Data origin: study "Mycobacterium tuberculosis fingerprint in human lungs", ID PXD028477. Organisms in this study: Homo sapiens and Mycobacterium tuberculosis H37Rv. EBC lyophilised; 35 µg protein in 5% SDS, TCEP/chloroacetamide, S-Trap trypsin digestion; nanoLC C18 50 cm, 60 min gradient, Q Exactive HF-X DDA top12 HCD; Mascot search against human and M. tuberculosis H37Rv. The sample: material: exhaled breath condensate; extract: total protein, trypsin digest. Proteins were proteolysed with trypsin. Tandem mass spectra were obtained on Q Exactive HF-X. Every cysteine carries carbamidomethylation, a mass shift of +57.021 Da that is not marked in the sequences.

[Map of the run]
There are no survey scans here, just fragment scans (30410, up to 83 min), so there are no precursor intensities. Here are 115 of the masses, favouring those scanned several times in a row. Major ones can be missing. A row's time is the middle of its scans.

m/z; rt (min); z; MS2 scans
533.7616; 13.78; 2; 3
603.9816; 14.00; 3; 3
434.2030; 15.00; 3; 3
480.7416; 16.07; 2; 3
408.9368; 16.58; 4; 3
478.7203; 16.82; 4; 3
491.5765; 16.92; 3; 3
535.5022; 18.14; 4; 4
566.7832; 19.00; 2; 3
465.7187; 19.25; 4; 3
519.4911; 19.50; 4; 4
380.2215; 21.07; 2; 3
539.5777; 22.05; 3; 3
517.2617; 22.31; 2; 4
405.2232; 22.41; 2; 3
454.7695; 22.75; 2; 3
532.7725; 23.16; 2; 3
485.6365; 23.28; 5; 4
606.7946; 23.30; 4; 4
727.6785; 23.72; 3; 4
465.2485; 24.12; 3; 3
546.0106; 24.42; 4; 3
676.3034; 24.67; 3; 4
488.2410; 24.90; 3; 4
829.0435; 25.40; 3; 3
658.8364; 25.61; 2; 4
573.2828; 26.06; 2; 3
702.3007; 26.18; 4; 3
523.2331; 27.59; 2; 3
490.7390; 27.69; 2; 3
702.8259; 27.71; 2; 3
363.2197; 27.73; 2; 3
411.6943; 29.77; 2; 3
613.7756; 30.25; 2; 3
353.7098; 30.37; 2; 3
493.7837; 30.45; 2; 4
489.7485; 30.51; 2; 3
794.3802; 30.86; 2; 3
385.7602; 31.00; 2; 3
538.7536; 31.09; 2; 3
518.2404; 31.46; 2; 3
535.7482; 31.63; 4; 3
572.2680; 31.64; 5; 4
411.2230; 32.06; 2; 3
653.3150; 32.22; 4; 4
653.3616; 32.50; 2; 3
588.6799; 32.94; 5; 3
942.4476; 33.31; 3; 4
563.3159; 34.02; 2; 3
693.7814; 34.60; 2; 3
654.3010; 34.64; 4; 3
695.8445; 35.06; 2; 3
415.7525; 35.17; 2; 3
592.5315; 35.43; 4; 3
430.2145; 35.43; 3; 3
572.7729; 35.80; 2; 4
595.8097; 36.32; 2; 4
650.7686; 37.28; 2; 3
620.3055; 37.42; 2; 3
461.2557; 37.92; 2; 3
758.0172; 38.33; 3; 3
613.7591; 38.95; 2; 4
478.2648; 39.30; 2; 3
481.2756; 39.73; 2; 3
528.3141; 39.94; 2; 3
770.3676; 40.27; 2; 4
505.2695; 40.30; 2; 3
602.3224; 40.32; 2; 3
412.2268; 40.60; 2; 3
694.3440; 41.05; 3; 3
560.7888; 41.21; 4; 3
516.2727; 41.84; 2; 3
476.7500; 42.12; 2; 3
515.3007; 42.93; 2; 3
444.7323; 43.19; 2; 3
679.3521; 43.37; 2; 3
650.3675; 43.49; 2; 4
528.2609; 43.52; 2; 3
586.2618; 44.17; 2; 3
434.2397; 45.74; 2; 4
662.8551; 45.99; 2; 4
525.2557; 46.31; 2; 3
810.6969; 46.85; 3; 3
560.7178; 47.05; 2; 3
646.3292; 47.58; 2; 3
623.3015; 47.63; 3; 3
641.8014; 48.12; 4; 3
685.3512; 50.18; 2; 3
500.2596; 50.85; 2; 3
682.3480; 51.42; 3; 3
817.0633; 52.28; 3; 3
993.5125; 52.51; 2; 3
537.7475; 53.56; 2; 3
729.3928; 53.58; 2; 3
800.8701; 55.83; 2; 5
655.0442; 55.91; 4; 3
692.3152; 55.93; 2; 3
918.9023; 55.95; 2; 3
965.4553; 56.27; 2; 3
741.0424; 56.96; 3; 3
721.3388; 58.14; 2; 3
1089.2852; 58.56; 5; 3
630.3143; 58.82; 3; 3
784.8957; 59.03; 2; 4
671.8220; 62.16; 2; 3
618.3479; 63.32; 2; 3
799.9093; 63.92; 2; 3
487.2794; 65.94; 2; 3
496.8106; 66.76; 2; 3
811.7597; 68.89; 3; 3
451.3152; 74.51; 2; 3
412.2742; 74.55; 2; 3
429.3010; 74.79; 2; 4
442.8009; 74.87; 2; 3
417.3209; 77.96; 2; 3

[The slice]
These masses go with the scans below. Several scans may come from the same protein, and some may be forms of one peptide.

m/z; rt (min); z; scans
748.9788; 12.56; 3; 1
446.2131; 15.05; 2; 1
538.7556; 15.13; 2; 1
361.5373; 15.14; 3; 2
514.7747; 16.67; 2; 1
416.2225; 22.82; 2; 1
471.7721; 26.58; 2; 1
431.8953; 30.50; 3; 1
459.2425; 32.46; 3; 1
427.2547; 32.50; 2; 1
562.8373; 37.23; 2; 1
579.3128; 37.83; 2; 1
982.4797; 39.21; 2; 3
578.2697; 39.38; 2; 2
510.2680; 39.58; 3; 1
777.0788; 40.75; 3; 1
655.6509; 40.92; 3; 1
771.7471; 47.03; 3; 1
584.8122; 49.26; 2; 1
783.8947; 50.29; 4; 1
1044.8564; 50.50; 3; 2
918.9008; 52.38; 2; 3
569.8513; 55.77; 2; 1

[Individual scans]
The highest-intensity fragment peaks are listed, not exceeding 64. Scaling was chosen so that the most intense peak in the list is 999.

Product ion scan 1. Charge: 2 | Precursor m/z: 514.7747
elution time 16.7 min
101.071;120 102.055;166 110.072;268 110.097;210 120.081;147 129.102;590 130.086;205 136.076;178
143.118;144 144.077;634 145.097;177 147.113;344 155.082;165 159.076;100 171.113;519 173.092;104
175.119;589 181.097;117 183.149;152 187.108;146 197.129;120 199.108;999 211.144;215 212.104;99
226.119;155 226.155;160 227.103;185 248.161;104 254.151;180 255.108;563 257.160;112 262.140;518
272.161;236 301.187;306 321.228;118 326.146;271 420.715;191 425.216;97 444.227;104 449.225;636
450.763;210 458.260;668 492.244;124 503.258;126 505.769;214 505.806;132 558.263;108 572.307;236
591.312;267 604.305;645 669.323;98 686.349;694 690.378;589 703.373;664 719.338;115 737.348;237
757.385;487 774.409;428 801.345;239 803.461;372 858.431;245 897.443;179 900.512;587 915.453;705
Interpretation: LGTANNPVDK
Confidence: 0.99
Other contenders: -
Ion assignments:
101.071;120(none) 102.055;166(none) 110.072;268(none) 110.097;210(none) 120.081;147(none) 129.102;590(y1-H2O) 130.086;205(y1-NH3) 136.076;178(none)
143.118;144(a2) 144.077;634(none) 145.097;177(none) 147.113;344(y1) 155.082;165(none) 159.076;100(none) 171.113;519(b2) 173.092;104(none)
175.119;589(none) 181.097;117(none) 183.149;152(none) 187.108;146(none) 197.129;120(none) 199.108;999(none) 211.144;215(none) 212.104;99(none)
226.119;155(none) 226.155;160(none) 227.103;185(none) 248.161;104(none) 254.151;180(b3-H2O) 255.108;563(none) 257.160;112(none) 262.140;518(y2)
272.161;236(b3) 301.187;306(none) 321.228;118(none) 326.146;271(internal NNP) 420.715;191(y8-H2O++) 425.216;97(internal NNPV) 444.227;104(none) 449.225;636(y9-H2O++)
450.763;210(none) 458.260;668(y4) 492.244;124(none) 503.258;126(none) 505.769;214(precursor-H2O++) 505.806;132(none) 558.263;108(none) 572.307;236(y5)
591.312;267(none) 604.305;645(none) 669.323;98(y6-NH3) 686.349;694(y6) 690.378;589(none) 703.373;664(none) 719.338;115(none) 737.348;237(none)
757.385;487(y7) 774.409;428(none) 801.345;239(none) 803.461;372(none) 858.431;245(y8) 897.443;179(y9-H2O) 900.512;587(none) 915.453;705(y9)

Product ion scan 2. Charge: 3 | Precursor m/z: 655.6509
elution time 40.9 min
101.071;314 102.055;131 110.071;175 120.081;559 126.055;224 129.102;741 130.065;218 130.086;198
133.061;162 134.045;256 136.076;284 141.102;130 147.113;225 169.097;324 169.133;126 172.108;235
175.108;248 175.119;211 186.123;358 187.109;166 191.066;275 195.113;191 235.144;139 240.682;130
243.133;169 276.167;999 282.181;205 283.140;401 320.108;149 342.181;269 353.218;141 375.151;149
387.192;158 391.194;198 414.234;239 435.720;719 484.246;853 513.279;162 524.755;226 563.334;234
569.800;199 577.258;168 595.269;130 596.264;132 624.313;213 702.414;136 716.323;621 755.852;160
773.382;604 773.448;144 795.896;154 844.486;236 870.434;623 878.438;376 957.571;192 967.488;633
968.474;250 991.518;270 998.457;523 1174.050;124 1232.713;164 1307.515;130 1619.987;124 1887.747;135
Interpretation: TTGDPPFPGQPPPVAN[Deamidated]DTR
Confidence: 0.98
Other contenders: -
Ion assignments:
101.071;314(imm. Q) 102.055;131(none) 110.071;175(none) 120.081;559(imm. F) 126.055;224(none) 129.102;741(none) 130.065;218(none) 130.086;198(none)
133.061;162(none) 134.045;256(none) 136.076;284(none) 141.102;130(none) 147.113;225(none) 169.097;324(none) 169.133;126(none) 172.108;235(none)
175.108;248(a2) 175.119;211(y1) 186.123;358(none) 187.109;166(none) 191.066;275(none) 195.113;191(internal PP) 235.144;139(none) 240.682;130(none)
243.133;169(none) 276.167;999(y2) 282.181;205(none) 283.140;401(internal PGQ) 320.108;149(none) 342.181;269(internal PPF) 353.218;141(none) 375.151;149(b4)
387.192;158(y7++) 391.194;198(y3) 414.234;239(none) 435.720;719(y8++) 484.246;853(y9++) 513.279;162(none) 524.755;226(none) 563.334;234(none)
569.800;199(none) 577.258;168(y5) 595.269;130(internal PPVAN[Deamidated]D) 596.264;132(none) 624.313;213(internal PPFPGQ) 702.414;136(none) 716.323;621(b7) 755.852;160(none)
773.382;604(y7) 773.448;144(none) 795.896;154(y15++) 844.486;236(none) 870.434;623(y8) 878.438;376(none) 957.571;192(none) 967.488;633(y9)
968.474;250(none) 991.518;270(none) 998.457;523(b10) 1174.050;124(none) 1232.713;164(none) 1307.515;130(none) 1619.987;124(none) 1887.747;135(none)

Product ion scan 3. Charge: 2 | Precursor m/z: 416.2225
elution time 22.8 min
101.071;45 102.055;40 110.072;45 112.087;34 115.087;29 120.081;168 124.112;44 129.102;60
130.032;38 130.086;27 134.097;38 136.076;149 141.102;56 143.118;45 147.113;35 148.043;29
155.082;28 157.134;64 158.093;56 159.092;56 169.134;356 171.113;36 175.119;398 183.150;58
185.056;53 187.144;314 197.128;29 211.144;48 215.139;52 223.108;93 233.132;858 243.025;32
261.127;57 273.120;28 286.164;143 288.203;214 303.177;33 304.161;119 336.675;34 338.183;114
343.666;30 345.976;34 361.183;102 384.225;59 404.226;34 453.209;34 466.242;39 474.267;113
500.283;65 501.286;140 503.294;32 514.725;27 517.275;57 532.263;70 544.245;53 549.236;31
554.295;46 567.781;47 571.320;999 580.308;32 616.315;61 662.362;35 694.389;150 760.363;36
Interpretation: M[Oxidation]LPLADR
Confidence: 0.98
Other contenders: -
Ion assignments:
101.071;45(none) 102.055;40(none) 110.072;45(none) 112.087;34(imm. R-NH3) 115.087;29(none) 120.081;168(none) 124.112;44(none) 129.102;60(none)
130.032;38(none) 130.086;27(none) 134.097;38(none) 136.076;149(none) 141.102;56(none) 143.118;45(none) 147.113;35(none) 148.043;29(none)
155.082;28(none) 157.134;64(none) 158.093;56(y1-NH3) 159.092;56(none) 169.134;356(none) 171.113;36(none) 175.119;398(y1) 183.150;58(internal LP-CO)
185.056;53(none) 187.144;314(none) 197.128;29(b2-CH4SO) 211.144;48(internal LP) 215.139;52(none) 223.108;93(none) 233.132;858(a2) 243.025;32(none)
261.127;57(b2) 273.120;28(y2-NH3) 286.164;143(y5++) 288.203;214(none) 303.177;33(none) 304.161;119(none) 336.675;34(none) 338.183;114(none)
343.666;30(none) 345.976;34(none) 361.183;102(y3) 384.225;59(precursor-CH4SO++) 404.226;34(none) 453.209;34(none) 466.242;39(none) 474.267;113(y4)
500.283;65(none) 501.286;140(none) 503.294;32(none) 514.725;27(none) 517.275;57(none) 532.263;70(none) 544.245;53(none) 549.236;31(none)
554.295;46(y5-NH3) 567.781;47(none) 571.320;999(y5) 580.308;32(none) 616.315;61(none) 662.362;35(none) 694.389;150(none) 760.363;36(none)

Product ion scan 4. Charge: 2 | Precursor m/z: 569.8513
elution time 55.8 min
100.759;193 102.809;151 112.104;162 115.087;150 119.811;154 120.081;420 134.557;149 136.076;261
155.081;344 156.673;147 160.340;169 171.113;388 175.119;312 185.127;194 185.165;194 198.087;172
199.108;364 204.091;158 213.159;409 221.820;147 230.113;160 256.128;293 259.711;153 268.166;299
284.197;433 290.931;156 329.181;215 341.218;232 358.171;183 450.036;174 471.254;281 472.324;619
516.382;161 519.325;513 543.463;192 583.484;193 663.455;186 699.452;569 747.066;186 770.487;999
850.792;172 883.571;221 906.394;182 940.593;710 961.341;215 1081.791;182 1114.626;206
Interpretation: TPGLANIALLR
Confidence: 0.99
Other contenders: -
Ion assignments:
100.759;193(none) 102.809;151(none) 112.104;162(none) 115.087;150(none) 119.811;154(none) 120.081;420(none) 134.557;149(none) 136.076;261(none)
155.081;344(none) 156.673;147(none) 160.340;169(none) 171.113;388(a2) 175.119;312(y1) 185.127;194(none) 185.165;194(none) 198.087;172(none)
199.108;364(b2) 204.091;158(none) 213.159;409(none) 221.820;147(none) 230.113;160(none) 256.128;293(b3) 259.711;153(none) 268.166;299(internal PGL)
284.197;433(none) 290.931;156(none) 329.181;215(none) 341.218;232(none) 358.171;183(none) 450.036;174(none) 471.254;281(none) 472.324;619(y4)
516.382;161(none) 519.325;513(y10++) 543.463;192(none) 583.484;193(none) 663.455;186(none) 699.452;569(y6) 747.066;186(none) 770.487;999(y7)
850.792;172(none) 883.571;221(y8) 906.394;182(none) 940.593;710(y9) 961.341;215(none) 1081.791;182(none) 1114.626;206(none)

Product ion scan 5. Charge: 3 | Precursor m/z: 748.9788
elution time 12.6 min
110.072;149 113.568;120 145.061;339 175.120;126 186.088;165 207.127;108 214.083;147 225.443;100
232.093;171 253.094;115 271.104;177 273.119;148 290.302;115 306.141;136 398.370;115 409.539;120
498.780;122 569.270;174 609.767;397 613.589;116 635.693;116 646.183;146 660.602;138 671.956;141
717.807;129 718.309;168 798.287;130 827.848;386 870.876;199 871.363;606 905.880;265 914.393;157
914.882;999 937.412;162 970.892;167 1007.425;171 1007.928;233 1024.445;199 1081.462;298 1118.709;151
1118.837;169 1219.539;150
Interpretation: SGSGQSSGYSQ[Deamidated]HGSGSSHSSGYR
Confidence: 0.95
Other contenders: -
Ion assignments:
110.072;149(imm. H) 113.568;120(none) 145.061;339(b2) 175.120;126(y1) 186.088;165(internal GQ) 207.127;108(none) 214.083;147(b3-H2O) 225.443;100(none)
232.093;171(b3) 253.094;115(none) 271.104;177(b4-H2O) 273.119;148(internal SGQ) 290.302;115(none) 306.141;136(none) 398.370;115(none) 409.539;120(none)
498.780;122(none) 569.270;174(y5) 609.767;397(y12++) 613.589;116(none) 635.693;116(none) 646.183;146(none) 660.602;138(none) 671.956;141(none)
717.807;129(y14++) 718.309;168(y14++ isotope) 798.287;130(none) 827.848;386(y16++) 870.876;199(none) 871.363;606(y17++) 905.880;265(y18-H2O++) 914.393;157(none)
914.882;999(y18++) 937.412;162(y9) 970.892;167(none) 1007.425;171(y20++) 1007.928;233(y20++ isotope) 1024.445;199(y10) 1081.462;298(y11) 1118.709;151(none)
1118.837;169(none) 1219.539;150(none)

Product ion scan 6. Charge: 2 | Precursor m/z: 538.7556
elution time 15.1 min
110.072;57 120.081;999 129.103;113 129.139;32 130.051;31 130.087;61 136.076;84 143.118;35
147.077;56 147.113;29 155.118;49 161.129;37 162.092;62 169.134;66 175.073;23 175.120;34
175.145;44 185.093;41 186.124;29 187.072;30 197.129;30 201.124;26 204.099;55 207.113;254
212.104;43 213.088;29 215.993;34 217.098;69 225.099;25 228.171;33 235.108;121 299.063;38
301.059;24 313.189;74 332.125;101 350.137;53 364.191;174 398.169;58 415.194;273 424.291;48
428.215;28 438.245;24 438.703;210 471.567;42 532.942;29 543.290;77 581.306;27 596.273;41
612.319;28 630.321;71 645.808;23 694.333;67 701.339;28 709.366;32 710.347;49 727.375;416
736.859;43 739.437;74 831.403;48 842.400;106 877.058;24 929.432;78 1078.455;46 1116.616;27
Interpretation: FSDPSKPNGQ
Confidence: 0.99
Other contenders: -
Ion assignments:
110.072;57(none) 120.081;999(imm. F) 129.103;113(none) 129.139;32(none) 130.051;31(y1-NH3) 130.087;61(none) 136.076;84(none) 143.118;35(none)
147.077;56(y1) 147.113;29(none) 155.118;49(none) 161.129;37(none) 162.092;62(none) 169.134;66(none) 175.073;23(none) 175.120;34(none)
175.145;44(none) 185.093;41(internal PS) 186.124;29(none) 187.072;30(y2-NH3) 197.129;30(none) 201.124;26(none) 204.099;55(y2) 207.113;254(a2)
212.104;43(internal PN) 213.088;29(internal DP) 215.993;34(none) 217.098;69(b2-H2O) 225.099;25(none) 228.171;33(none) 235.108;121(b2) 299.063;38(none)
301.059;24(none) 313.189;74(internal PSK) 332.125;101(b3-H2O) 350.137;53(b3) 364.191;174(y7++) 398.169;58(y4-NH3) 415.194;273(y4) 424.291;48(none)
428.215;28(internal DPSK) 438.245;24(none) 438.703;210(none) 471.567;42(none) 532.942;29(none) 543.290;77(y5) 581.306;27(internal PSKPNG) 596.273;41(none)
612.319;28(none) 630.321;71(y6) 645.808;23(none) 694.333;67(none) 701.339;28(none) 709.366;32(y7-H2O) 710.347;49(y7-NH3) 727.375;416(y7)
736.859;43(none) 739.437;74(none) 831.403;48(none) 842.400;106(y8) 877.058;24(none) 929.432;78(y9) 1078.455;46(none) 1116.616;27(none)

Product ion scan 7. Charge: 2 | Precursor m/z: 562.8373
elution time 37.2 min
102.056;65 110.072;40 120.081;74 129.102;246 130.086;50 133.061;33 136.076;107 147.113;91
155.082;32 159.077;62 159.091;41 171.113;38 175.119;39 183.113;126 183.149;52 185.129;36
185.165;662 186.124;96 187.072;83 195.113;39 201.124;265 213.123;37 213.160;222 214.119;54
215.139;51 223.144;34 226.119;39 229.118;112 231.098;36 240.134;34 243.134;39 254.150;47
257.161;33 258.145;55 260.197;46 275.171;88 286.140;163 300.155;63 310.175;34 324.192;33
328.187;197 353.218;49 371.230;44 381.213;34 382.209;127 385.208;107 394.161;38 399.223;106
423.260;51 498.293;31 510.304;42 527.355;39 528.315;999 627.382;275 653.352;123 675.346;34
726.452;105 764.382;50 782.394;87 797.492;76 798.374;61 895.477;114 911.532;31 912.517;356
Interpretation: VLDAVVPGVQK
Confidence: 0.99
Other contenders: -
Ion assignments:
102.056;65(none) 110.072;40(none) 120.081;74(none) 129.102;246(y1-H2O) 130.086;50(y1-NH3) 133.061;33(none) 136.076;107(none) 147.113;91(y1)
155.082;32(internal PG) 159.077;62(internal DA-CO) 159.091;41(none) 171.113;38(internal AV) 175.119;39(none) 183.113;126(none) 183.149;52(none) 185.129;36(none)
185.165;662(a2) 186.124;96(none) 187.072;83(internal DA) 195.113;39(none) 201.124;265(none) 213.123;37(none) 213.160;222(b2) 214.119;54(none)
215.139;51(none) 223.144;34(none) 226.119;39(none) 229.118;112(none) 231.098;36(none) 240.134;34(none) 243.134;39(none) 254.150;47(internal VPG)
257.161;33(y2-H2O) 258.145;55(y2-NH3) 260.197;46(none) 275.171;88(y2) 286.140;163(internal DAV) 300.155;63(internal LDA) 310.175;34(b3-H2O) 324.192;33(none)
328.187;197(b3) 353.218;49(internal VVPG) 371.230;44(a4) 381.213;34(b4-H2O) 382.209;127(internal PGVQ) 385.208;107(internal DAVV) 394.161;38(none) 399.223;106(b4)
423.260;51(none) 498.293;31(b5) 510.304;42(none) 527.355;39(none) 528.315;999(y5) 627.382;275(y6) 653.352;123(none) 675.346;34(none)
726.452;105(y7) 764.382;50(none) 782.394;87(none) 797.492;76(y8) 798.374;61(none) 895.477;114(none) 911.532;31(none) 912.517;356(y9)
Apparently also in the isolation window: EVLETEYLK, 2+, precursor 562.30. Ions: 229.118 b2, 260.197 y2, 423.260 y3, 653.352 y5, 782.394 y6, 895.477 y7

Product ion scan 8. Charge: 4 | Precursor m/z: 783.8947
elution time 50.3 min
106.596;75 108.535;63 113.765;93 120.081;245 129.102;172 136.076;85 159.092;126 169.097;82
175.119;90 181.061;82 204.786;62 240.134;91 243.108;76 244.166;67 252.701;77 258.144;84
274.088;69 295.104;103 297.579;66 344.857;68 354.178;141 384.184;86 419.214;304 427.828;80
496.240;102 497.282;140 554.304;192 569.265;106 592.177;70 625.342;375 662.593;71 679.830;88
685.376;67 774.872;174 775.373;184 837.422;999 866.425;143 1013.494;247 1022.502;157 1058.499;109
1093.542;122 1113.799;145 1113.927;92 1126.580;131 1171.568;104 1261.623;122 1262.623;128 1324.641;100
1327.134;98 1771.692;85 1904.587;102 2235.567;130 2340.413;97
Interpretation: FSDPSKPNGQIWTGVIGSPAANAPDAGPPQR
Confidence: 0.90
Other contenders: -
Ion assignments:
106.596;75(none) 108.535;63(none) 113.765;93(none) 120.081;245(imm. F) 129.102;172(none) 136.076;85(none) 159.092;126(imm. W) 169.097;82(internal PA)
175.119;90(y1) 181.061;82(none) 204.786;62(none) 240.134;91(internal PAA) 243.108;76(none) 244.166;67(none) 252.701;77(none) 258.144;84(internal TGV)
274.088;69(none) 295.104;103(none) 297.579;66(none) 344.857;68(none) 354.178;141(internal PAAN) 384.184;86(none) 419.214;304(y8++) 427.828;80(none)
496.240;102(none) 497.282;140(y4) 554.304;192(y5) 569.265;106(none) 592.177;70(none) 625.342;375(y6) 662.593;71(none) 679.830;88(none)
685.376;67(none) 774.872;174(none) 775.373;184(none) 837.422;999(y8) 866.425;143(none) 1013.494;247(none) 1022.502;157(y10) 1058.499;109(b10)
1093.542;122(y11) 1113.799;145(none) 1113.927;92(none) 1126.580;131(none) 1171.568;104(b11) 1261.623;122(y13) 1262.623;128(y13 isotope) 1324.641;100(none)
1327.134;98(none) 1771.692;85(none) 1904.587;102(none) 2235.567;130(none) 2340.413;97(none)

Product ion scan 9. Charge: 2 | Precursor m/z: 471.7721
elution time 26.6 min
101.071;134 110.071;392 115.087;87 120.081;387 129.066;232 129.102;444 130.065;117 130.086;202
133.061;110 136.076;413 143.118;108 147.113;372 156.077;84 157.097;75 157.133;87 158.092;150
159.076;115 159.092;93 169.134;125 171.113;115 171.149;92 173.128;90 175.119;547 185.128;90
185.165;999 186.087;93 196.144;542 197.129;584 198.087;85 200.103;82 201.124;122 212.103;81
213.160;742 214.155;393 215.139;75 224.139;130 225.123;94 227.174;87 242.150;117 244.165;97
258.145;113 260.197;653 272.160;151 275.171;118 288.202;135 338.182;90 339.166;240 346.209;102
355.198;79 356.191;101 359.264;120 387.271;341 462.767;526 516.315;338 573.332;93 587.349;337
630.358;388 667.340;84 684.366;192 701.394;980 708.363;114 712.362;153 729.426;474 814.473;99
Interpretation: QINAEVLR
Confidence: 0.99
Other contenders: -
Ion assignments:
101.071;134(a1) 110.071;392(none) 115.087;87(none) 120.081;387(none) 129.066;232(none) 129.102;444(none) 130.065;117(none) 130.086;202(none)
133.061;110(none) 136.076;413(none) 143.118;108(none) 147.113;372(none) 156.077;84(none) 157.097;75(none) 157.133;87(none) 158.092;150(y1-NH3)
159.076;115(none) 159.092;93(none) 169.134;125(none) 171.113;115(none) 171.149;92(none) 173.128;90(none) 175.119;547(y1) 185.128;90(none)
185.165;999(none) 186.087;93(none) 196.144;542(none) 197.129;584(none) 198.087;85(none) 200.103;82(none) 201.124;122(none) 212.103;81(none)
213.160;742(none) 214.155;393(a2) 215.139;75(none) 224.139;130(b2-H2O) 225.123;94(b2-NH3) 227.174;87(none) 242.150;117(b2) 244.165;97(none)
258.145;113(none) 260.197;653(none) 272.160;151(none) 275.171;118(none) 288.202;135(y2) 338.182;90(b3-H2O) 339.166;240(b3-NH3) 346.209;102(none)
355.198;79(none) 356.191;101(b3) 359.264;120(none) 387.271;341(y3) 462.767;526(precursor-H2O++) 516.315;338(y4) 573.332;93(none) 587.349;337(y5)
630.358;388(none) 667.340;84(none) 684.366;192(y6-NH3) 701.394;980(y6) 708.363;114(none) 712.362;153(none) 729.426;474(none) 814.473;99(y7)

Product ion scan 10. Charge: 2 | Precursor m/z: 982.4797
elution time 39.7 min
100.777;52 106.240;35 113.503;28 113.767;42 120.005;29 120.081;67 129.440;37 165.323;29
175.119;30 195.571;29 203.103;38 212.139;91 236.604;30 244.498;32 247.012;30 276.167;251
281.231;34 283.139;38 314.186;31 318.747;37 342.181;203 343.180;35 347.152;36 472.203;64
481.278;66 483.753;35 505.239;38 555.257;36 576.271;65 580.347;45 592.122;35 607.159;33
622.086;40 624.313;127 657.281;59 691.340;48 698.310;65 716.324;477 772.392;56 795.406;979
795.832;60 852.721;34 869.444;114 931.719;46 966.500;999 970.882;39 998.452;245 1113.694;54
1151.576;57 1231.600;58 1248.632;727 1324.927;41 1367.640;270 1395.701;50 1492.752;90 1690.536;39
Against scan 2, the neutral mass is about 0.99 Da lighter. The peaks in common include that scan's b7, b10, y1 and y2. Shifted by that mass, divided by the ion's charge: that scan's y5 to 576.271, y7 to 772.392, y8 to 869.444, y9 to 966.500, y9++ to 483.753.
Interpretation: TTGDPPFPGQPPPVANDTR
Confidence: 0.99
Other contenders: -
Ion assignments:
100.777;52(none) 106.240;35(none) 113.503;28(none) 113.767;42(none) 120.005;29(none) 120.081;67(imm. F) 129.440;37(none) 165.323;29(none)
175.119;30(y1) 195.571;29(none) 203.103;38(b2) 212.139;91(none) 236.604;30(none) 244.498;32(none) 247.012;30(none) 276.167;251(y2)
281.231;34(none) 283.139;38(internal PGQ) 314.186;31(none) 318.747;37(none) 342.181;203(internal PPF) 343.180;35(none) 347.152;36(none) 472.203;64(b5)
481.278;66(none) 483.753;35(y9++) 505.239;38(y4) 555.257;36(none) 576.271;65(y5) 580.347;45(none) 592.122;35(none) 607.159;33(none)
622.086;40(none) 624.313;127(internal PPFPGQ) 657.281;59(none) 691.340;48(none) 698.310;65(b7-H2O) 716.324;477(b7) 772.392;56(y7) 795.406;979(y15++)
795.832;60(none) 852.721;34(none) 869.444;114(y8) 931.719;46(none) 966.500;999(y9) 970.882;39(none) 998.452;245(b10) 1113.694;54(none)
1151.576;57(y11) 1231.600;58(y12-NH3) 1248.632;727(y12) 1324.927;41(none) 1367.640;270(none) 1395.701;50(y13) 1492.752;90(y14) 1690.536;39(none)

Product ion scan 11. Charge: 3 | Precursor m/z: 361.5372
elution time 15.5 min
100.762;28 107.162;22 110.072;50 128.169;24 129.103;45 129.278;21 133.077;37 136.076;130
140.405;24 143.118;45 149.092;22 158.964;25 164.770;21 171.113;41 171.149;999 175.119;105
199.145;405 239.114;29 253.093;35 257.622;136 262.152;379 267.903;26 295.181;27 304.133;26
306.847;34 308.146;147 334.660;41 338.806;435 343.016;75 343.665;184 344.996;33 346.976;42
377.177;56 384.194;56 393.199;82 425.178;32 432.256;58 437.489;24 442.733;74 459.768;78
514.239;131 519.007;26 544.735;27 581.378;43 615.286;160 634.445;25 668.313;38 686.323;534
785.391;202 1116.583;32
Interpretation: VVVVATHDSR
Confidence: 0.99
Other contenders: -
Ion assignments:
100.762;28(none) 107.162;22(none) 110.072;50(imm. H) 128.169;24(none) 129.103;45(none) 129.278;21(none) 133.077;37(none) 136.076;130(none)
140.405;24(none) 143.118;45(internal VA-CO) 149.092;22(none) 158.964;25(none) 164.770;21(none) 171.113;41(internal VA) 171.149;999(a2) 175.119;105(y1)
199.145;405(b2) 239.114;29(internal TH) 253.093;35(internal HD) 257.622;136(y4++) 262.152;379(y2) 267.903;26(none) 295.181;27(none) 304.133;26(none)
306.847;34(none) 308.146;147(y5++) 334.660;41(y6-H2O++) 338.806;435(none) 343.016;75(none) 343.665;184(y6++) 344.996;33(none) 346.976;42(none)
377.177;56(y3) 384.194;56(y7-H2O++) 393.199;82(y7++) 425.178;32(internal ATHD) 432.256;58(none) 437.489;24(none) 442.733;74(y8++) 459.768;78(none)
514.239;131(y4) 519.007;26(none) 544.735;27(none) 581.378;43(none) 615.286;160(y5) 634.445;25(none) 668.313;38(y6-H2O) 686.323;534(y6)
785.391;202(y7) 1116.583;32(none)

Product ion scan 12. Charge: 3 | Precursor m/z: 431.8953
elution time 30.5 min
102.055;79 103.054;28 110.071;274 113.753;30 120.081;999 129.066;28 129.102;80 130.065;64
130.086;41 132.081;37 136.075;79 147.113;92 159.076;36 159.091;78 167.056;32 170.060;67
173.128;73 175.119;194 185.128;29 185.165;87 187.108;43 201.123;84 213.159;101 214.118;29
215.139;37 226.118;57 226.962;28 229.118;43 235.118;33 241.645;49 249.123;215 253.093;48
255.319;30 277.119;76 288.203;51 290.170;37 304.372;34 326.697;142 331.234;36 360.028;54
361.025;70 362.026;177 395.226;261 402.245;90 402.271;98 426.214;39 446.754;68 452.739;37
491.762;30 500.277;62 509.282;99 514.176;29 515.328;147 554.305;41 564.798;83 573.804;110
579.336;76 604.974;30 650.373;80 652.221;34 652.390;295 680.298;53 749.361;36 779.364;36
Interpretation: FELDHHINLR
Confidence: 0.99
Other contenders: -
Ion assignments:
102.055;79(imm. E) 103.054;28(none) 110.071;274(imm. H) 113.753;30(none) 120.081;999(imm. F) 129.066;28(none) 129.102;80(none) 130.065;64(none)
130.086;41(none) 132.081;37(none) 136.075;79(none) 147.113;92(none) 159.076;36(none) 159.091;78(none) 167.056;32(none) 170.060;67(none)
173.128;73(none) 175.119;194(y1) 185.128;29(none) 185.165;87(none) 187.108;43(none) 201.123;84(internal LD-CO) 213.159;101(none) 214.118;29(none)
215.139;37(none) 226.118;57(none) 226.962;28(none) 229.118;43(internal LD) 235.118;33(none) 241.645;49(none) 249.123;215(a2) 253.093;48(internal DH)
255.319;30(none) 277.119;76(b2) 288.203;51(y2) 290.170;37(none) 304.372;34(none) 326.697;142(y5++) 331.234;36(none) 360.028;54(none)
361.025;70(none) 362.026;177(none) 395.226;261(y6++) 402.245;90(y3) 402.271;98(none) 426.214;39(precursor-NH3+++) 446.754;68(none) 452.739;37(y7++)
491.762;30(none) 500.277;62(y8-H2O++) 509.282;99(y8++) 514.176;29(none) 515.328;147(y4) 554.305;41(none) 564.798;83(y9-H2O++) 573.804;110(y9++)
579.336;76(none) 604.974;30(none) 650.373;80(none) 652.221;34(none) 652.390;295(y5) 680.298;53(none) 749.361;36(none) 779.364;36(none)

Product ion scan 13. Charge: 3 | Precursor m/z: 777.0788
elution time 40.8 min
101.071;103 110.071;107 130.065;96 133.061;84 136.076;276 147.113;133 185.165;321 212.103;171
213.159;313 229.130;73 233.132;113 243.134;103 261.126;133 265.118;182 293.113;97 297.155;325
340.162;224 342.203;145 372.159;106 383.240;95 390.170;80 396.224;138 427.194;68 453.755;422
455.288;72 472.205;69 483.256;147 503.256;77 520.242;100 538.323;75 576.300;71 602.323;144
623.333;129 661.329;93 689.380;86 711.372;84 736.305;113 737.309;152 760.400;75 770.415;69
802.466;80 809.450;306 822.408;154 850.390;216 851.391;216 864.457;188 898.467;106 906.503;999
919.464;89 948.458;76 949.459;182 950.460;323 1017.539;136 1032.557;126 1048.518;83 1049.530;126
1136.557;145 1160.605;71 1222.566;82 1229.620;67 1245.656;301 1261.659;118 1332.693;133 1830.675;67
Interpretation: VLELM[Oxidation]PAQVSPNQPPETVHVK
Confidence: 0.99
Other contenders: -
Ion assignments:
101.071;103(imm. Q) 110.071;107(imm. H) 130.065;96(none) 133.061;84(none) 136.076;276(none) 147.113;133(y1) 185.165;321(a2) 212.103;171(internal PN)
213.159;313(b2) 229.130;73(none) 233.132;113(internal LM[Oxidation]-CO) 243.134;103(internal LE) 261.126;133(internal LM[Oxidation]) 265.118;182(none) 293.113;97(none) 297.155;325(internal PAQ)
340.162;224(internal PNQ) 342.203;145(b3) 372.159;106(internal ELM[Oxidation]-H2O) 383.240;95(y3) 390.170;80(internal ELM[Oxidation]) 396.224;138(y7-H2O++) 427.194;68(internal SPNQ) 453.755;422(y8++)
455.288;72(b4) 472.205;69(none) 483.256;147(internal PAQVS) 503.256;77(internal LELM[Oxidation]) 520.242;100(none) 538.323;75(b5-CH4SO) 576.300;71(none) 602.323;144(b5)
623.333;129(y11++) 661.329;93(internal PPETVH) 689.380;86(none) 711.372;84(none) 736.305;113(none) 737.309;152(none) 760.400;75(none) 770.415;69(b7)
802.466;80(none) 809.450;306(y7) 822.408;154(none) 850.390;216(none) 851.391;216(none) 864.457;188(y16++) 898.467;106(b8) 906.503;999(y8)
919.464;89(none) 948.458;76(none) 949.459;182(none) 950.460;323(none) 1017.539;136(y9-NH3) 1032.557;126(none) 1048.518;83(none) 1049.530;126(none)
1136.557;145(none) 1160.605;71(none) 1222.566;82(none) 1229.620;67(none) 1245.656;301(y11) 1261.659;118(none) 1332.693;133(y12) 1830.675;67(none)

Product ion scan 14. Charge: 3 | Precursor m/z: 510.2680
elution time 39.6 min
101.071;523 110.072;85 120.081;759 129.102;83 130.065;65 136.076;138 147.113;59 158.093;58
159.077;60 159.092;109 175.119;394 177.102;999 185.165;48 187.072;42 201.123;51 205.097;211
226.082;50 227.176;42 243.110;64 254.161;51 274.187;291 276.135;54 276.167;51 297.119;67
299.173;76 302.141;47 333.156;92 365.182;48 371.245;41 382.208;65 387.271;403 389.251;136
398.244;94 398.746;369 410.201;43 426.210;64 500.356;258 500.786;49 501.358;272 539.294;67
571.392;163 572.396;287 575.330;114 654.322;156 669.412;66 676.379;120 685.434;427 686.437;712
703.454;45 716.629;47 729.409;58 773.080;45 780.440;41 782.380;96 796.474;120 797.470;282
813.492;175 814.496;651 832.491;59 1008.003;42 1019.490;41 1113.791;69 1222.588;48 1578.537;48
Interpretation: RPDGLDQATWLTR
Confidence: 0.99
Other contenders: -
Ion assignments:
101.071;523(imm. Q) 110.072;85(none) 120.081;759(none) 129.102;83(none) 130.065;65(none) 136.076;138(none) 147.113;59(none) 158.093;58(y1-NH3)
159.077;60(none) 159.092;109(imm. W) 175.119;394(y1) 177.102;999(none) 185.165;48(none) 187.072;42(none) 201.123;51(none) 205.097;211(b4-NH3++)
226.082;50(none) 227.176;42(none) 243.110;64(none) 254.161;51(b2) 274.187;291(none) 276.135;54(none) 276.167;51(y2) 297.119;67(none)
299.173;76(none) 302.141;47(none) 333.156;92(none) 365.182;48(none) 371.245;41(none) 382.208;65(none) 387.271;403(none) 389.251;136(y3)
398.244;94(none) 398.746;369(none) 410.201;43(none) 426.210;64(b4) 500.356;258(none) 500.786;49(none) 501.358;272(none) 539.294;67(b5)
571.392;163(none) 572.396;287(none) 575.330;114(y4) 654.322;156(b6) 669.412;66(none) 676.379;120(y5) 685.434;427(none) 686.437;712(none)
703.454;45(none) 716.629;47(none) 729.409;58(y6-H2O) 773.080;45(none) 780.440;41(none) 782.380;96(b7) 796.474;120(none) 797.470;282(none)
813.492;175(none) 814.496;651(none) 832.491;59(none) 1008.003;42(none) 1019.490;41(none) 1113.791;69(none) 1222.588;48(none) 1578.537;48(none)

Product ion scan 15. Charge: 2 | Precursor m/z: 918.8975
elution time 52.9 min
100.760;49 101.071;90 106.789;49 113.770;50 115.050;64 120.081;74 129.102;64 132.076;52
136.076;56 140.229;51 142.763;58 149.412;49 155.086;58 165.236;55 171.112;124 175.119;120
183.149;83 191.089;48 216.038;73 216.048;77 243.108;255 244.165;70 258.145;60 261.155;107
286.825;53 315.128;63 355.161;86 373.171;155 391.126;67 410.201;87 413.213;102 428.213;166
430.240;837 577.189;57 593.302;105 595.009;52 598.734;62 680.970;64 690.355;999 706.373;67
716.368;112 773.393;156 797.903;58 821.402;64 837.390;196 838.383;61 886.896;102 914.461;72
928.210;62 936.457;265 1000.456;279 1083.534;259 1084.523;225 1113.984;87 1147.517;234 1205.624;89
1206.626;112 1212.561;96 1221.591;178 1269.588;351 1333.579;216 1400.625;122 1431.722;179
Interpretation: LGSDMGEFYM[Oxidation]PYPGTR
Confidence: 0.99
Other contenders: -
Ion assignments:
100.760;49(none) 101.071;90(none) 106.789;49(none) 113.770;50(none) 115.050;64(none) 120.081;74(imm. F) 129.102;64(none) 132.076;52(none)
136.076;56(imm. Y) 140.229;51(none) 142.763;58(none) 149.412;49(none) 155.086;58(none) 165.236;55(none) 171.112;124(b2) 175.119;120(y1)
183.149;83(none) 191.089;48(none) 216.038;73(none) 216.048;77(none) 243.108;255(none) 244.165;70(none) 258.145;60(b3) 261.155;107(none)
286.825;53(none) 315.128;63(none) 355.161;86(b4-H2O) 373.171;155(b4) 391.126;67(internal GSDM) 410.201;87(none) 413.213;102(y4-NH3) 428.213;166(none)
430.240;837(y4) 577.189;57(none) 593.302;105(y5) 595.009;52(none) 598.734;62(none) 680.970;64(none) 690.355;999(y6) 706.373;67(none)
716.368;112(none) 773.393;156(y7-CH4SO) 797.903;58(none) 821.402;64(none) 837.390;196(y7) 838.383;61(none) 886.896;102(precursor-CH4SO++) 914.461;72(none)
928.210;62(none) 936.457;265(y8-CH4SO) 1000.456;279(y8) 1083.534;259(none) 1084.523;225(none) 1113.984;87(none) 1147.517;234(y9) 1205.624;89(none)
1206.626;112(none) 1212.561;96(y10-CH4SO) 1221.591;178(none) 1269.588;351(y11-CH4SO) 1333.579;216(y11) 1400.625;122(y12-CH4SO) 1431.722;179(none)

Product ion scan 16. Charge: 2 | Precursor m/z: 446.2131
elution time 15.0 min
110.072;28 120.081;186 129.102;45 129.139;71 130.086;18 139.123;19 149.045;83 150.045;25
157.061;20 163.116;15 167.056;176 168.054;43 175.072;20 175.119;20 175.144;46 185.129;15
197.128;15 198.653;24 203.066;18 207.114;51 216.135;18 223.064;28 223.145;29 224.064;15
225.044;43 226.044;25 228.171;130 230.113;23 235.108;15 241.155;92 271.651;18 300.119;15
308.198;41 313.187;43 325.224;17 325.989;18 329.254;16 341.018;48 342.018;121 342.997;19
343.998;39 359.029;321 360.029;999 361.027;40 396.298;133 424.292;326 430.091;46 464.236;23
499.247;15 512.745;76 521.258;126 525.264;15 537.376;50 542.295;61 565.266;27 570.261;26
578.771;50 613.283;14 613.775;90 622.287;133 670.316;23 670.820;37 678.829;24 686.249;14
Interpretation: unknown

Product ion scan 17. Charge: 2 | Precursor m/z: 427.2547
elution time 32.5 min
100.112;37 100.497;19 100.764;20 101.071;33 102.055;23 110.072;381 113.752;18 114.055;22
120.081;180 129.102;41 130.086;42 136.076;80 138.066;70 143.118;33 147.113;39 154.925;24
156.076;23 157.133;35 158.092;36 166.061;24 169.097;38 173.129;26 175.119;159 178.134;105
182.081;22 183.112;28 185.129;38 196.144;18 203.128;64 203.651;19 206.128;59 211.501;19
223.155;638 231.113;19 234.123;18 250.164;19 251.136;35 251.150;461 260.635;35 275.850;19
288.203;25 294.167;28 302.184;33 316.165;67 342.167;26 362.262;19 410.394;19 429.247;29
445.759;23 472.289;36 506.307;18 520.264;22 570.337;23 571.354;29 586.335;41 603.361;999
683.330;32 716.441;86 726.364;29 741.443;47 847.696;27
Interpretation: HLPAFLR
Confidence: 0.85
Other contenders: -
Ion assignments:
100.112;37(none) 100.497;19(none) 100.764;20(none) 101.071;33(none) 102.055;23(none) 110.072;381(imm. H) 113.752;18(none) 114.055;22(none)
120.081;180(imm. F) 129.102;41(none) 130.086;42(none) 136.076;80(none) 138.066;70(none) 143.118;33(none) 147.113;39(none) 154.925;24(none)
156.076;23(none) 157.133;35(none) 158.092;36(y1-NH3) 166.061;24(none) 169.097;38(internal PA) 173.129;26(none) 175.119;159(y1) 178.134;105(none)
182.081;22(none) 183.112;28(none) 185.129;38(none) 196.144;18(none) 203.128;64(none) 203.651;19(none) 206.128;59(none) 211.501;19(none)
223.155;638(a2) 231.113;19(none) 234.123;18(none) 250.164;19(none) 251.136;35(none) 251.150;461(b2) 260.635;35(none) 275.850;19(none)
288.203;25(y2) 294.167;28(none) 302.184;33(y5++) 316.165;67(internal PAF) 342.167;26(none) 362.262;19(none) 410.394;19(none) 429.247;29(internal LPAF)
445.759;23(none) 472.289;36(none) 506.307;18(y4) 520.264;22(none) 570.337;23(none) 571.354;29(none) 586.335;41(y5-NH3) 603.361;999(y5)
683.330;32(none) 716.441;86(y6) 726.364;29(none) 741.443;47(none) 847.696;27(none)

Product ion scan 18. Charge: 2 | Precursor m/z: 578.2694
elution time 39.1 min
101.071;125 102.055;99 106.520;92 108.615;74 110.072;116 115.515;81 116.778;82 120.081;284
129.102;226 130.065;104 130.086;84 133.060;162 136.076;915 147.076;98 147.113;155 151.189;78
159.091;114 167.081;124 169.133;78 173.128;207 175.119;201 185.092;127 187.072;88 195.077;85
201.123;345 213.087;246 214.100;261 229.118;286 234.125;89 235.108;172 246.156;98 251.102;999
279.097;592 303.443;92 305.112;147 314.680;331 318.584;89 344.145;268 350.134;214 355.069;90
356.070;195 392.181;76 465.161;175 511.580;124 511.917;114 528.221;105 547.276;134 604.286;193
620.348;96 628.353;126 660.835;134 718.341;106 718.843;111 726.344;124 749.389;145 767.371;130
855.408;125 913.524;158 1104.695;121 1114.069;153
Interpretation: unknown

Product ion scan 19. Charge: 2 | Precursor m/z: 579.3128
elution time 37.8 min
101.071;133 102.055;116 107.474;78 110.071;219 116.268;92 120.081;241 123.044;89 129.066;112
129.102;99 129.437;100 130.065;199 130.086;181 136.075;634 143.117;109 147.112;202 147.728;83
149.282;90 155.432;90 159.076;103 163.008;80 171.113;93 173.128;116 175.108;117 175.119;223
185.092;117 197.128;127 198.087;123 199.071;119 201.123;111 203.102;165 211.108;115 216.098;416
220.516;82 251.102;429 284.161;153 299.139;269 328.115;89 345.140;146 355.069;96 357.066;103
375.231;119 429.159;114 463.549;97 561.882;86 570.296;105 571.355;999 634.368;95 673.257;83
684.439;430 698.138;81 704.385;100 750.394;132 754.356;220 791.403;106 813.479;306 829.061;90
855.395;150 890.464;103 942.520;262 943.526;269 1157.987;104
Interpretation: TNEELPVSLR
Confidence: 0.99
Other contenders: -
Ion assignments:
101.071;133(none) 102.055;116(imm. E) 107.474;78(none) 110.071;219(none) 116.268;92(none) 120.081;241(none) 123.044;89(none) 129.066;112(none)
129.102;99(none) 129.437;100(none) 130.065;199(none) 130.086;181(none) 136.075;634(none) 143.117;109(none) 147.112;202(none) 147.728;83(none)
149.282;90(none) 155.432;90(none) 159.076;103(none) 163.008;80(none) 171.113;93(none) 173.128;116(none) 175.108;117(none) 175.119;223(y1)
185.092;117(none) 197.128;127(none) 198.087;123(b2-H2O) 199.071;119(b2-NH3) 201.123;111(none) 203.102;165(none) 211.108;115(none) 216.098;416(b2)
220.516;82(none) 251.102;429(none) 284.161;153(internal PVS) 299.139;269(none) 328.115;89(b3-NH3) 345.140;146(b3) 355.069;96(none) 357.066;103(none)
375.231;119(y3) 429.159;114(none) 463.549;97(none) 561.882;86(none) 570.296;105(precursor-H2O++) 571.355;999(y5) 634.368;95(none) 673.257;83(none)
684.439;430(y6) 698.138;81(none) 704.385;100(none) 750.394;132(none) 754.356;220(none) 791.403;106(none) 813.479;306(y7) 829.061;90(none)
855.395;150(none) 890.464;103(none) 942.520;262(y8) 943.526;269(y8 isotope) 1157.987;104(none)

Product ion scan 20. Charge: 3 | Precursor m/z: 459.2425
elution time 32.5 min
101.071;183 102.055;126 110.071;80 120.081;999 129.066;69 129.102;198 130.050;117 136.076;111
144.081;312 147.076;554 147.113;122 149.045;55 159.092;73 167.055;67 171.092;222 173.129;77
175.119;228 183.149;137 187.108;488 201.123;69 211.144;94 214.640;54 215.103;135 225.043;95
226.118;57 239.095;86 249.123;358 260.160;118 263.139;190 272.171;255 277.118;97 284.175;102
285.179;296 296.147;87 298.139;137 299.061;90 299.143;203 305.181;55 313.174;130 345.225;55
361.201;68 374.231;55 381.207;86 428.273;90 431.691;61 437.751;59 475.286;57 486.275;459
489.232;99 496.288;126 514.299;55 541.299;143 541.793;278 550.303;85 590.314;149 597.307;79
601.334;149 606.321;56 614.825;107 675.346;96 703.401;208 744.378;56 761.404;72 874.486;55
Interpretation: FEQPIFADRPR
Confidence: 0.99
Other contenders: -
Ion assignments:
101.071;183(imm. Q) 102.055;126(imm. E) 110.071;80(none) 120.081;999(imm. F) 129.066;69(none) 129.102;198(none) 130.050;117(none) 136.076;111(none)
144.081;312(none) 147.076;554(none) 147.113;122(none) 149.045;55(none) 159.092;73(none) 167.055;67(none) 171.092;222(none) 173.129;77(none)
175.119;228(y1) 183.149;137(none) 187.108;488(none) 201.123;69(none) 211.144;94(none) 214.640;54(y3++) 215.103;135(none) 225.043;95(none)
226.118;57(none) 239.095;86(none) 249.123;358(a2) 260.160;118(none) 263.139;190(none) 272.171;255(y2) 277.118;97(b2) 284.175;102(none)
285.179;296(none) 296.147;87(none) 298.139;137(none) 299.061;90(none) 299.143;203(none) 305.181;55(none) 313.174;130(none) 345.225;55(none)
361.201;68(none) 374.231;55(none) 381.207;86(y6++) 428.273;90(y3) 431.691;61(none) 437.751;59(y7++) 475.286;57(none) 486.275;459(y8++)
489.232;99(none) 496.288;126(none) 514.299;55(none) 541.299;143(y9-H2O++) 541.793;278(y9-NH3++) 550.303;85(y9++) 590.314;149(none) 597.307;79(b5-H2O)
601.334;149(none) 606.321;56(none) 614.825;107(y10++) 675.346;96(none) 703.401;208(none) 744.378;56(b6-H2O) 761.404;72(y6) 874.486;55(y7)

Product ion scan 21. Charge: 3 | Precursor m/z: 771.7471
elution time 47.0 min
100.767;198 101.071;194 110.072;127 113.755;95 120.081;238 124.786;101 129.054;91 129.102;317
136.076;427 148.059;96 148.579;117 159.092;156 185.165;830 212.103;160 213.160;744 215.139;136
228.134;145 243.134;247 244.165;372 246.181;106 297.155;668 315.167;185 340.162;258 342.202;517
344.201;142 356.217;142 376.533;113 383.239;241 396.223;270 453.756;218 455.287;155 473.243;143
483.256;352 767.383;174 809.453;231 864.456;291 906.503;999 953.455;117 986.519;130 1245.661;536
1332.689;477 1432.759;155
Relative to scan 13, this peptide measures about 16.00 Da lighter. Shared peaks include scan 13's b4, y3, y7, y8, y8++, y11, y12 and y16++.
Interpretation: VLELMPAQVSPNQPPETVHVK
Confidence: 0.99
Other contenders: -
Ion assignments:
100.767;198(none) 101.071;194(imm. Q) 110.072;127(imm. H) 113.755;95(none) 120.081;238(none) 124.786;101(none) 129.054;91(none) 129.102;317(y1-H2O)
136.076;427(none) 148.059;96(none) 148.579;117(none) 159.092;156(none) 185.165;830(a2) 212.103;160(internal PN) 213.160;744(b2) 215.139;136(internal LE-CO)
228.134;145(internal QV) 243.134;247(internal LE) 244.165;372(none) 246.181;106(y2) 297.155;668(internal PAQ) 315.167;185(internal QVS) 340.162;258(internal PNQ) 342.202;517(b3)
344.201;142(none) 356.217;142(internal LEL) 376.533;113(none) 383.239;241(y3) 396.223;270(y7-H2O++) 453.756;218(y8++) 455.287;155(b4) 473.243;143(none)
483.256;352(internal PAQVS) 767.383;174(none) 809.453;231(y7) 864.456;291(y16++) 906.503;999(y8) 953.455;117(none) 986.519;130(y18++) 1245.661;536(y11)
1332.689;477(y12) 1432.759;155(none)

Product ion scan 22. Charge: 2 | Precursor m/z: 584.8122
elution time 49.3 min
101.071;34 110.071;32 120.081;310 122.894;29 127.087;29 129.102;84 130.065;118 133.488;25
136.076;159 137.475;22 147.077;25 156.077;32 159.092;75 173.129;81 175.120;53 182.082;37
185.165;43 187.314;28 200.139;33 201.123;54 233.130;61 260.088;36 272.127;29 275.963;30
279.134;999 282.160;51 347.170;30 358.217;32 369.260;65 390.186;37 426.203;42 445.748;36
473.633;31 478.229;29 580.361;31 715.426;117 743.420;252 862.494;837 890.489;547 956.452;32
Interpretation: VLRPGGYFPY
Confidence: 0.99
Other contenders: -
Ion assignments:
101.071;34(none) 110.071;32(none) 120.081;310(imm. F) 122.894;29(none) 127.087;29(none) 129.102;84(none) 130.065;118(none) 133.488;25(none)
136.076;159(imm. Y) 137.475;22(none) 147.077;25(none) 156.077;32(none) 159.092;75(none) 173.129;81(none) 175.120;53(none) 182.082;37(y1)
185.165;43(a2) 187.314;28(none) 200.139;33(none) 201.123;54(none) 233.130;61(none) 260.088;36(none) 272.127;29(none) 275.963;30(none)
279.134;999(y2) 282.160;51(none) 347.170;30(none) 358.217;32(none) 369.260;65(b3) 390.186;37(none) 426.203;42(y3) 445.748;36(b8++)
473.633;31(none) 478.229;29(none) 580.361;31(b6) 715.426;117(a7) 743.420;252(b7) 862.494;837(a8) 890.489;547(b8) 956.452;32(none)

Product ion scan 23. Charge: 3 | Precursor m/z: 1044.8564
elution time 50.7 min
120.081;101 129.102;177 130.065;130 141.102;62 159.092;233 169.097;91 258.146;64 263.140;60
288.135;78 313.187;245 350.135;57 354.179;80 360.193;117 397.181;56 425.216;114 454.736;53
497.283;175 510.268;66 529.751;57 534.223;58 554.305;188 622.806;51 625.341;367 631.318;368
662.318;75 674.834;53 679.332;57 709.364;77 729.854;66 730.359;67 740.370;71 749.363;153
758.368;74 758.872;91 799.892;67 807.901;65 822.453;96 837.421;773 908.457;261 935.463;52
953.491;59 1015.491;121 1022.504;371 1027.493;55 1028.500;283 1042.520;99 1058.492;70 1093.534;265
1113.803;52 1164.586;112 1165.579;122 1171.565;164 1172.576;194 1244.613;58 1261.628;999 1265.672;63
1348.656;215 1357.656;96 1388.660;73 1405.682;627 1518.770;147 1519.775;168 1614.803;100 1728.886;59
Same neutral mass as scan 8, at another charge and at about the same time. Shared peaks include scan 8's b11, y4, y5, y6, y8, y10, y11 and y13.
Interpretation: FSDPSKPNGQIWTGVIGSPAANAPDAGPPQR
Confidence: 0.99
Other contenders: -
Ion assignments:
120.081;101(imm. F) 129.102;177(none) 130.065;130(none) 141.102;62(internal PA-CO) 159.092;233(imm. W) 169.097;91(internal PA) 258.146;64(internal TGV) 263.140;60(none)
288.135;78(internal WT) 313.187;245(internal PSK) 350.135;57(b3) 354.179;80(internal PAAN) 360.193;117(none) 397.181;56(internal PNGQ) 425.216;114(internal PAANA) 454.736;53(y9++)
497.283;175(y4) 510.268;66(internal PNGQI) 529.751;57(b10++) 534.223;58(b5) 554.305;188(y5) 622.806;51(y13-NH3++) 625.341;367(y6) 631.318;368(y13++)
662.318;75(b6) 674.834;53(y14++) 679.332;57(b12++) 709.364;77(none) 729.854;66(b13++) 730.359;67(b13++ isotope) 740.370;71(y7) 749.363;153(b14-H2O++)
758.368;74(b14++) 758.872;91(b14++ isotope) 799.892;67(none) 807.901;65(b15++) 822.453;96(none) 837.421;773(y8) 908.457;261(y9) 935.463;52(none)
953.491;59(none) 1015.491;121(none) 1022.504;371(y10) 1027.493;55(none) 1028.500;283(none) 1042.520;99(none) 1058.492;70(b10) 1093.534;265(y11)
1113.803;52(none) 1164.586;112(y12) 1165.579;122(none) 1171.565;164(b11) 1172.576;194(b11 isotope) 1244.613;58(y13-NH3) 1261.628;999(y13) 1265.672;63(none)
1348.656;215(y14) 1357.656;96(b12) 1388.660;73(y15-NH3) 1405.682;627(y15) 1518.770;147(y16) 1519.775;168(y16 isotope) 1614.803;100(b15) 1728.886;59(none)

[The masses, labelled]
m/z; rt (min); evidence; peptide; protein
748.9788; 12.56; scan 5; SGSGQSSGYSQ[Deamidated]HGSGSSHSSGYR; HRNR
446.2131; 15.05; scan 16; not assigned; -
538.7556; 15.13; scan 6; FSDPSKPNGQ; apa
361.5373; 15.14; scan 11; VVVVATHDSR; Rv2564 (or a close relative)
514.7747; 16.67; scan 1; LGTANNPVDK; apa
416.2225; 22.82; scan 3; M[Oxidation]LPLADR; Rv2564
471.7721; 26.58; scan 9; QINAEVLR; Rv2952
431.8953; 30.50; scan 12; FELDHHINLR; leuB
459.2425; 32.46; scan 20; FEQPIFADRPR; ppsA
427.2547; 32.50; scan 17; HLPAFLR; Rv2952
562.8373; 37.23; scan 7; VLDAVVPGVQK; leuB
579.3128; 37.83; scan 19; TNEELPVSLR; Baeyer-Villiger monooxygenase (I6Y2E2)
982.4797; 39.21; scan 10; TTGDPPFPGQPPPVANDTR; apa
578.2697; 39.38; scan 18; not assigned; -
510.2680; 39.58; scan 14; RPDGLDQATWLTR; Uncharacterized protein (O07755)
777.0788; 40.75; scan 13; VLELM[Oxidation]PAQVSPNQPPETVHVK; Rv2564
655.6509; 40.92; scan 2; TTGDPPFPGQPPPVAN[Deamidated]DTR; apa
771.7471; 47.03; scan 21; VLELMPAQVSPNQPPETVHVK; Rv2564
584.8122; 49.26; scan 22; VLRPGGYFPY; Rv2952
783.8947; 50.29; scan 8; FSDPSKPNGQIWTGVIGSPAANAPDAGPPQR; apa
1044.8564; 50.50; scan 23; FSDPSKPNGQIWTGVIGSPAANAPDAGPPQR; apa
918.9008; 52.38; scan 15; LGSDMGEFYM[Oxidation]PYPGTR; apa
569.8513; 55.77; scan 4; TPGLANIALLR; Uncharacterized protein (O07755)

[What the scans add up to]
- Scans 1, 2, 6, 8, 10, 15 and 23: 5 peptides of Alanine and proline-rich secreted protein Apa (apa, P9WIR7). These scans cover residues 146-164, 189-204, 228-258 and 264-273 of its 325 residues.
- Scans 3, 11, 13 and 21: 3 peptides of Uncharacterized ABC transporter ATP-binding protein Rv2564 (Rv2564, P9WQI5). These scans cover residues 195-232 of its 330 residues. 1 of the peptides could also come from a close relative.
- Scans 4 and 14: 2 peptides of Uncharacterized protein (Rv1874, O07755). These scans cover residues 107-130 of its 228 residues.
- Scans 7 and 12: 2 peptides of 3-isopropylmalate dehydrogenase (leuB, P9WKK9). These scans cover residues 22-32 and 88-97 of its 336 residues.
- Scans 9, 17 and 22: 3 peptides of Phthiotriol/phenolphthiotriol dimycocerosates methyltransferase (Rv2952, P9WIN3). These scans cover residues 171-180, 208-215 and 231-237 of its 270 residues.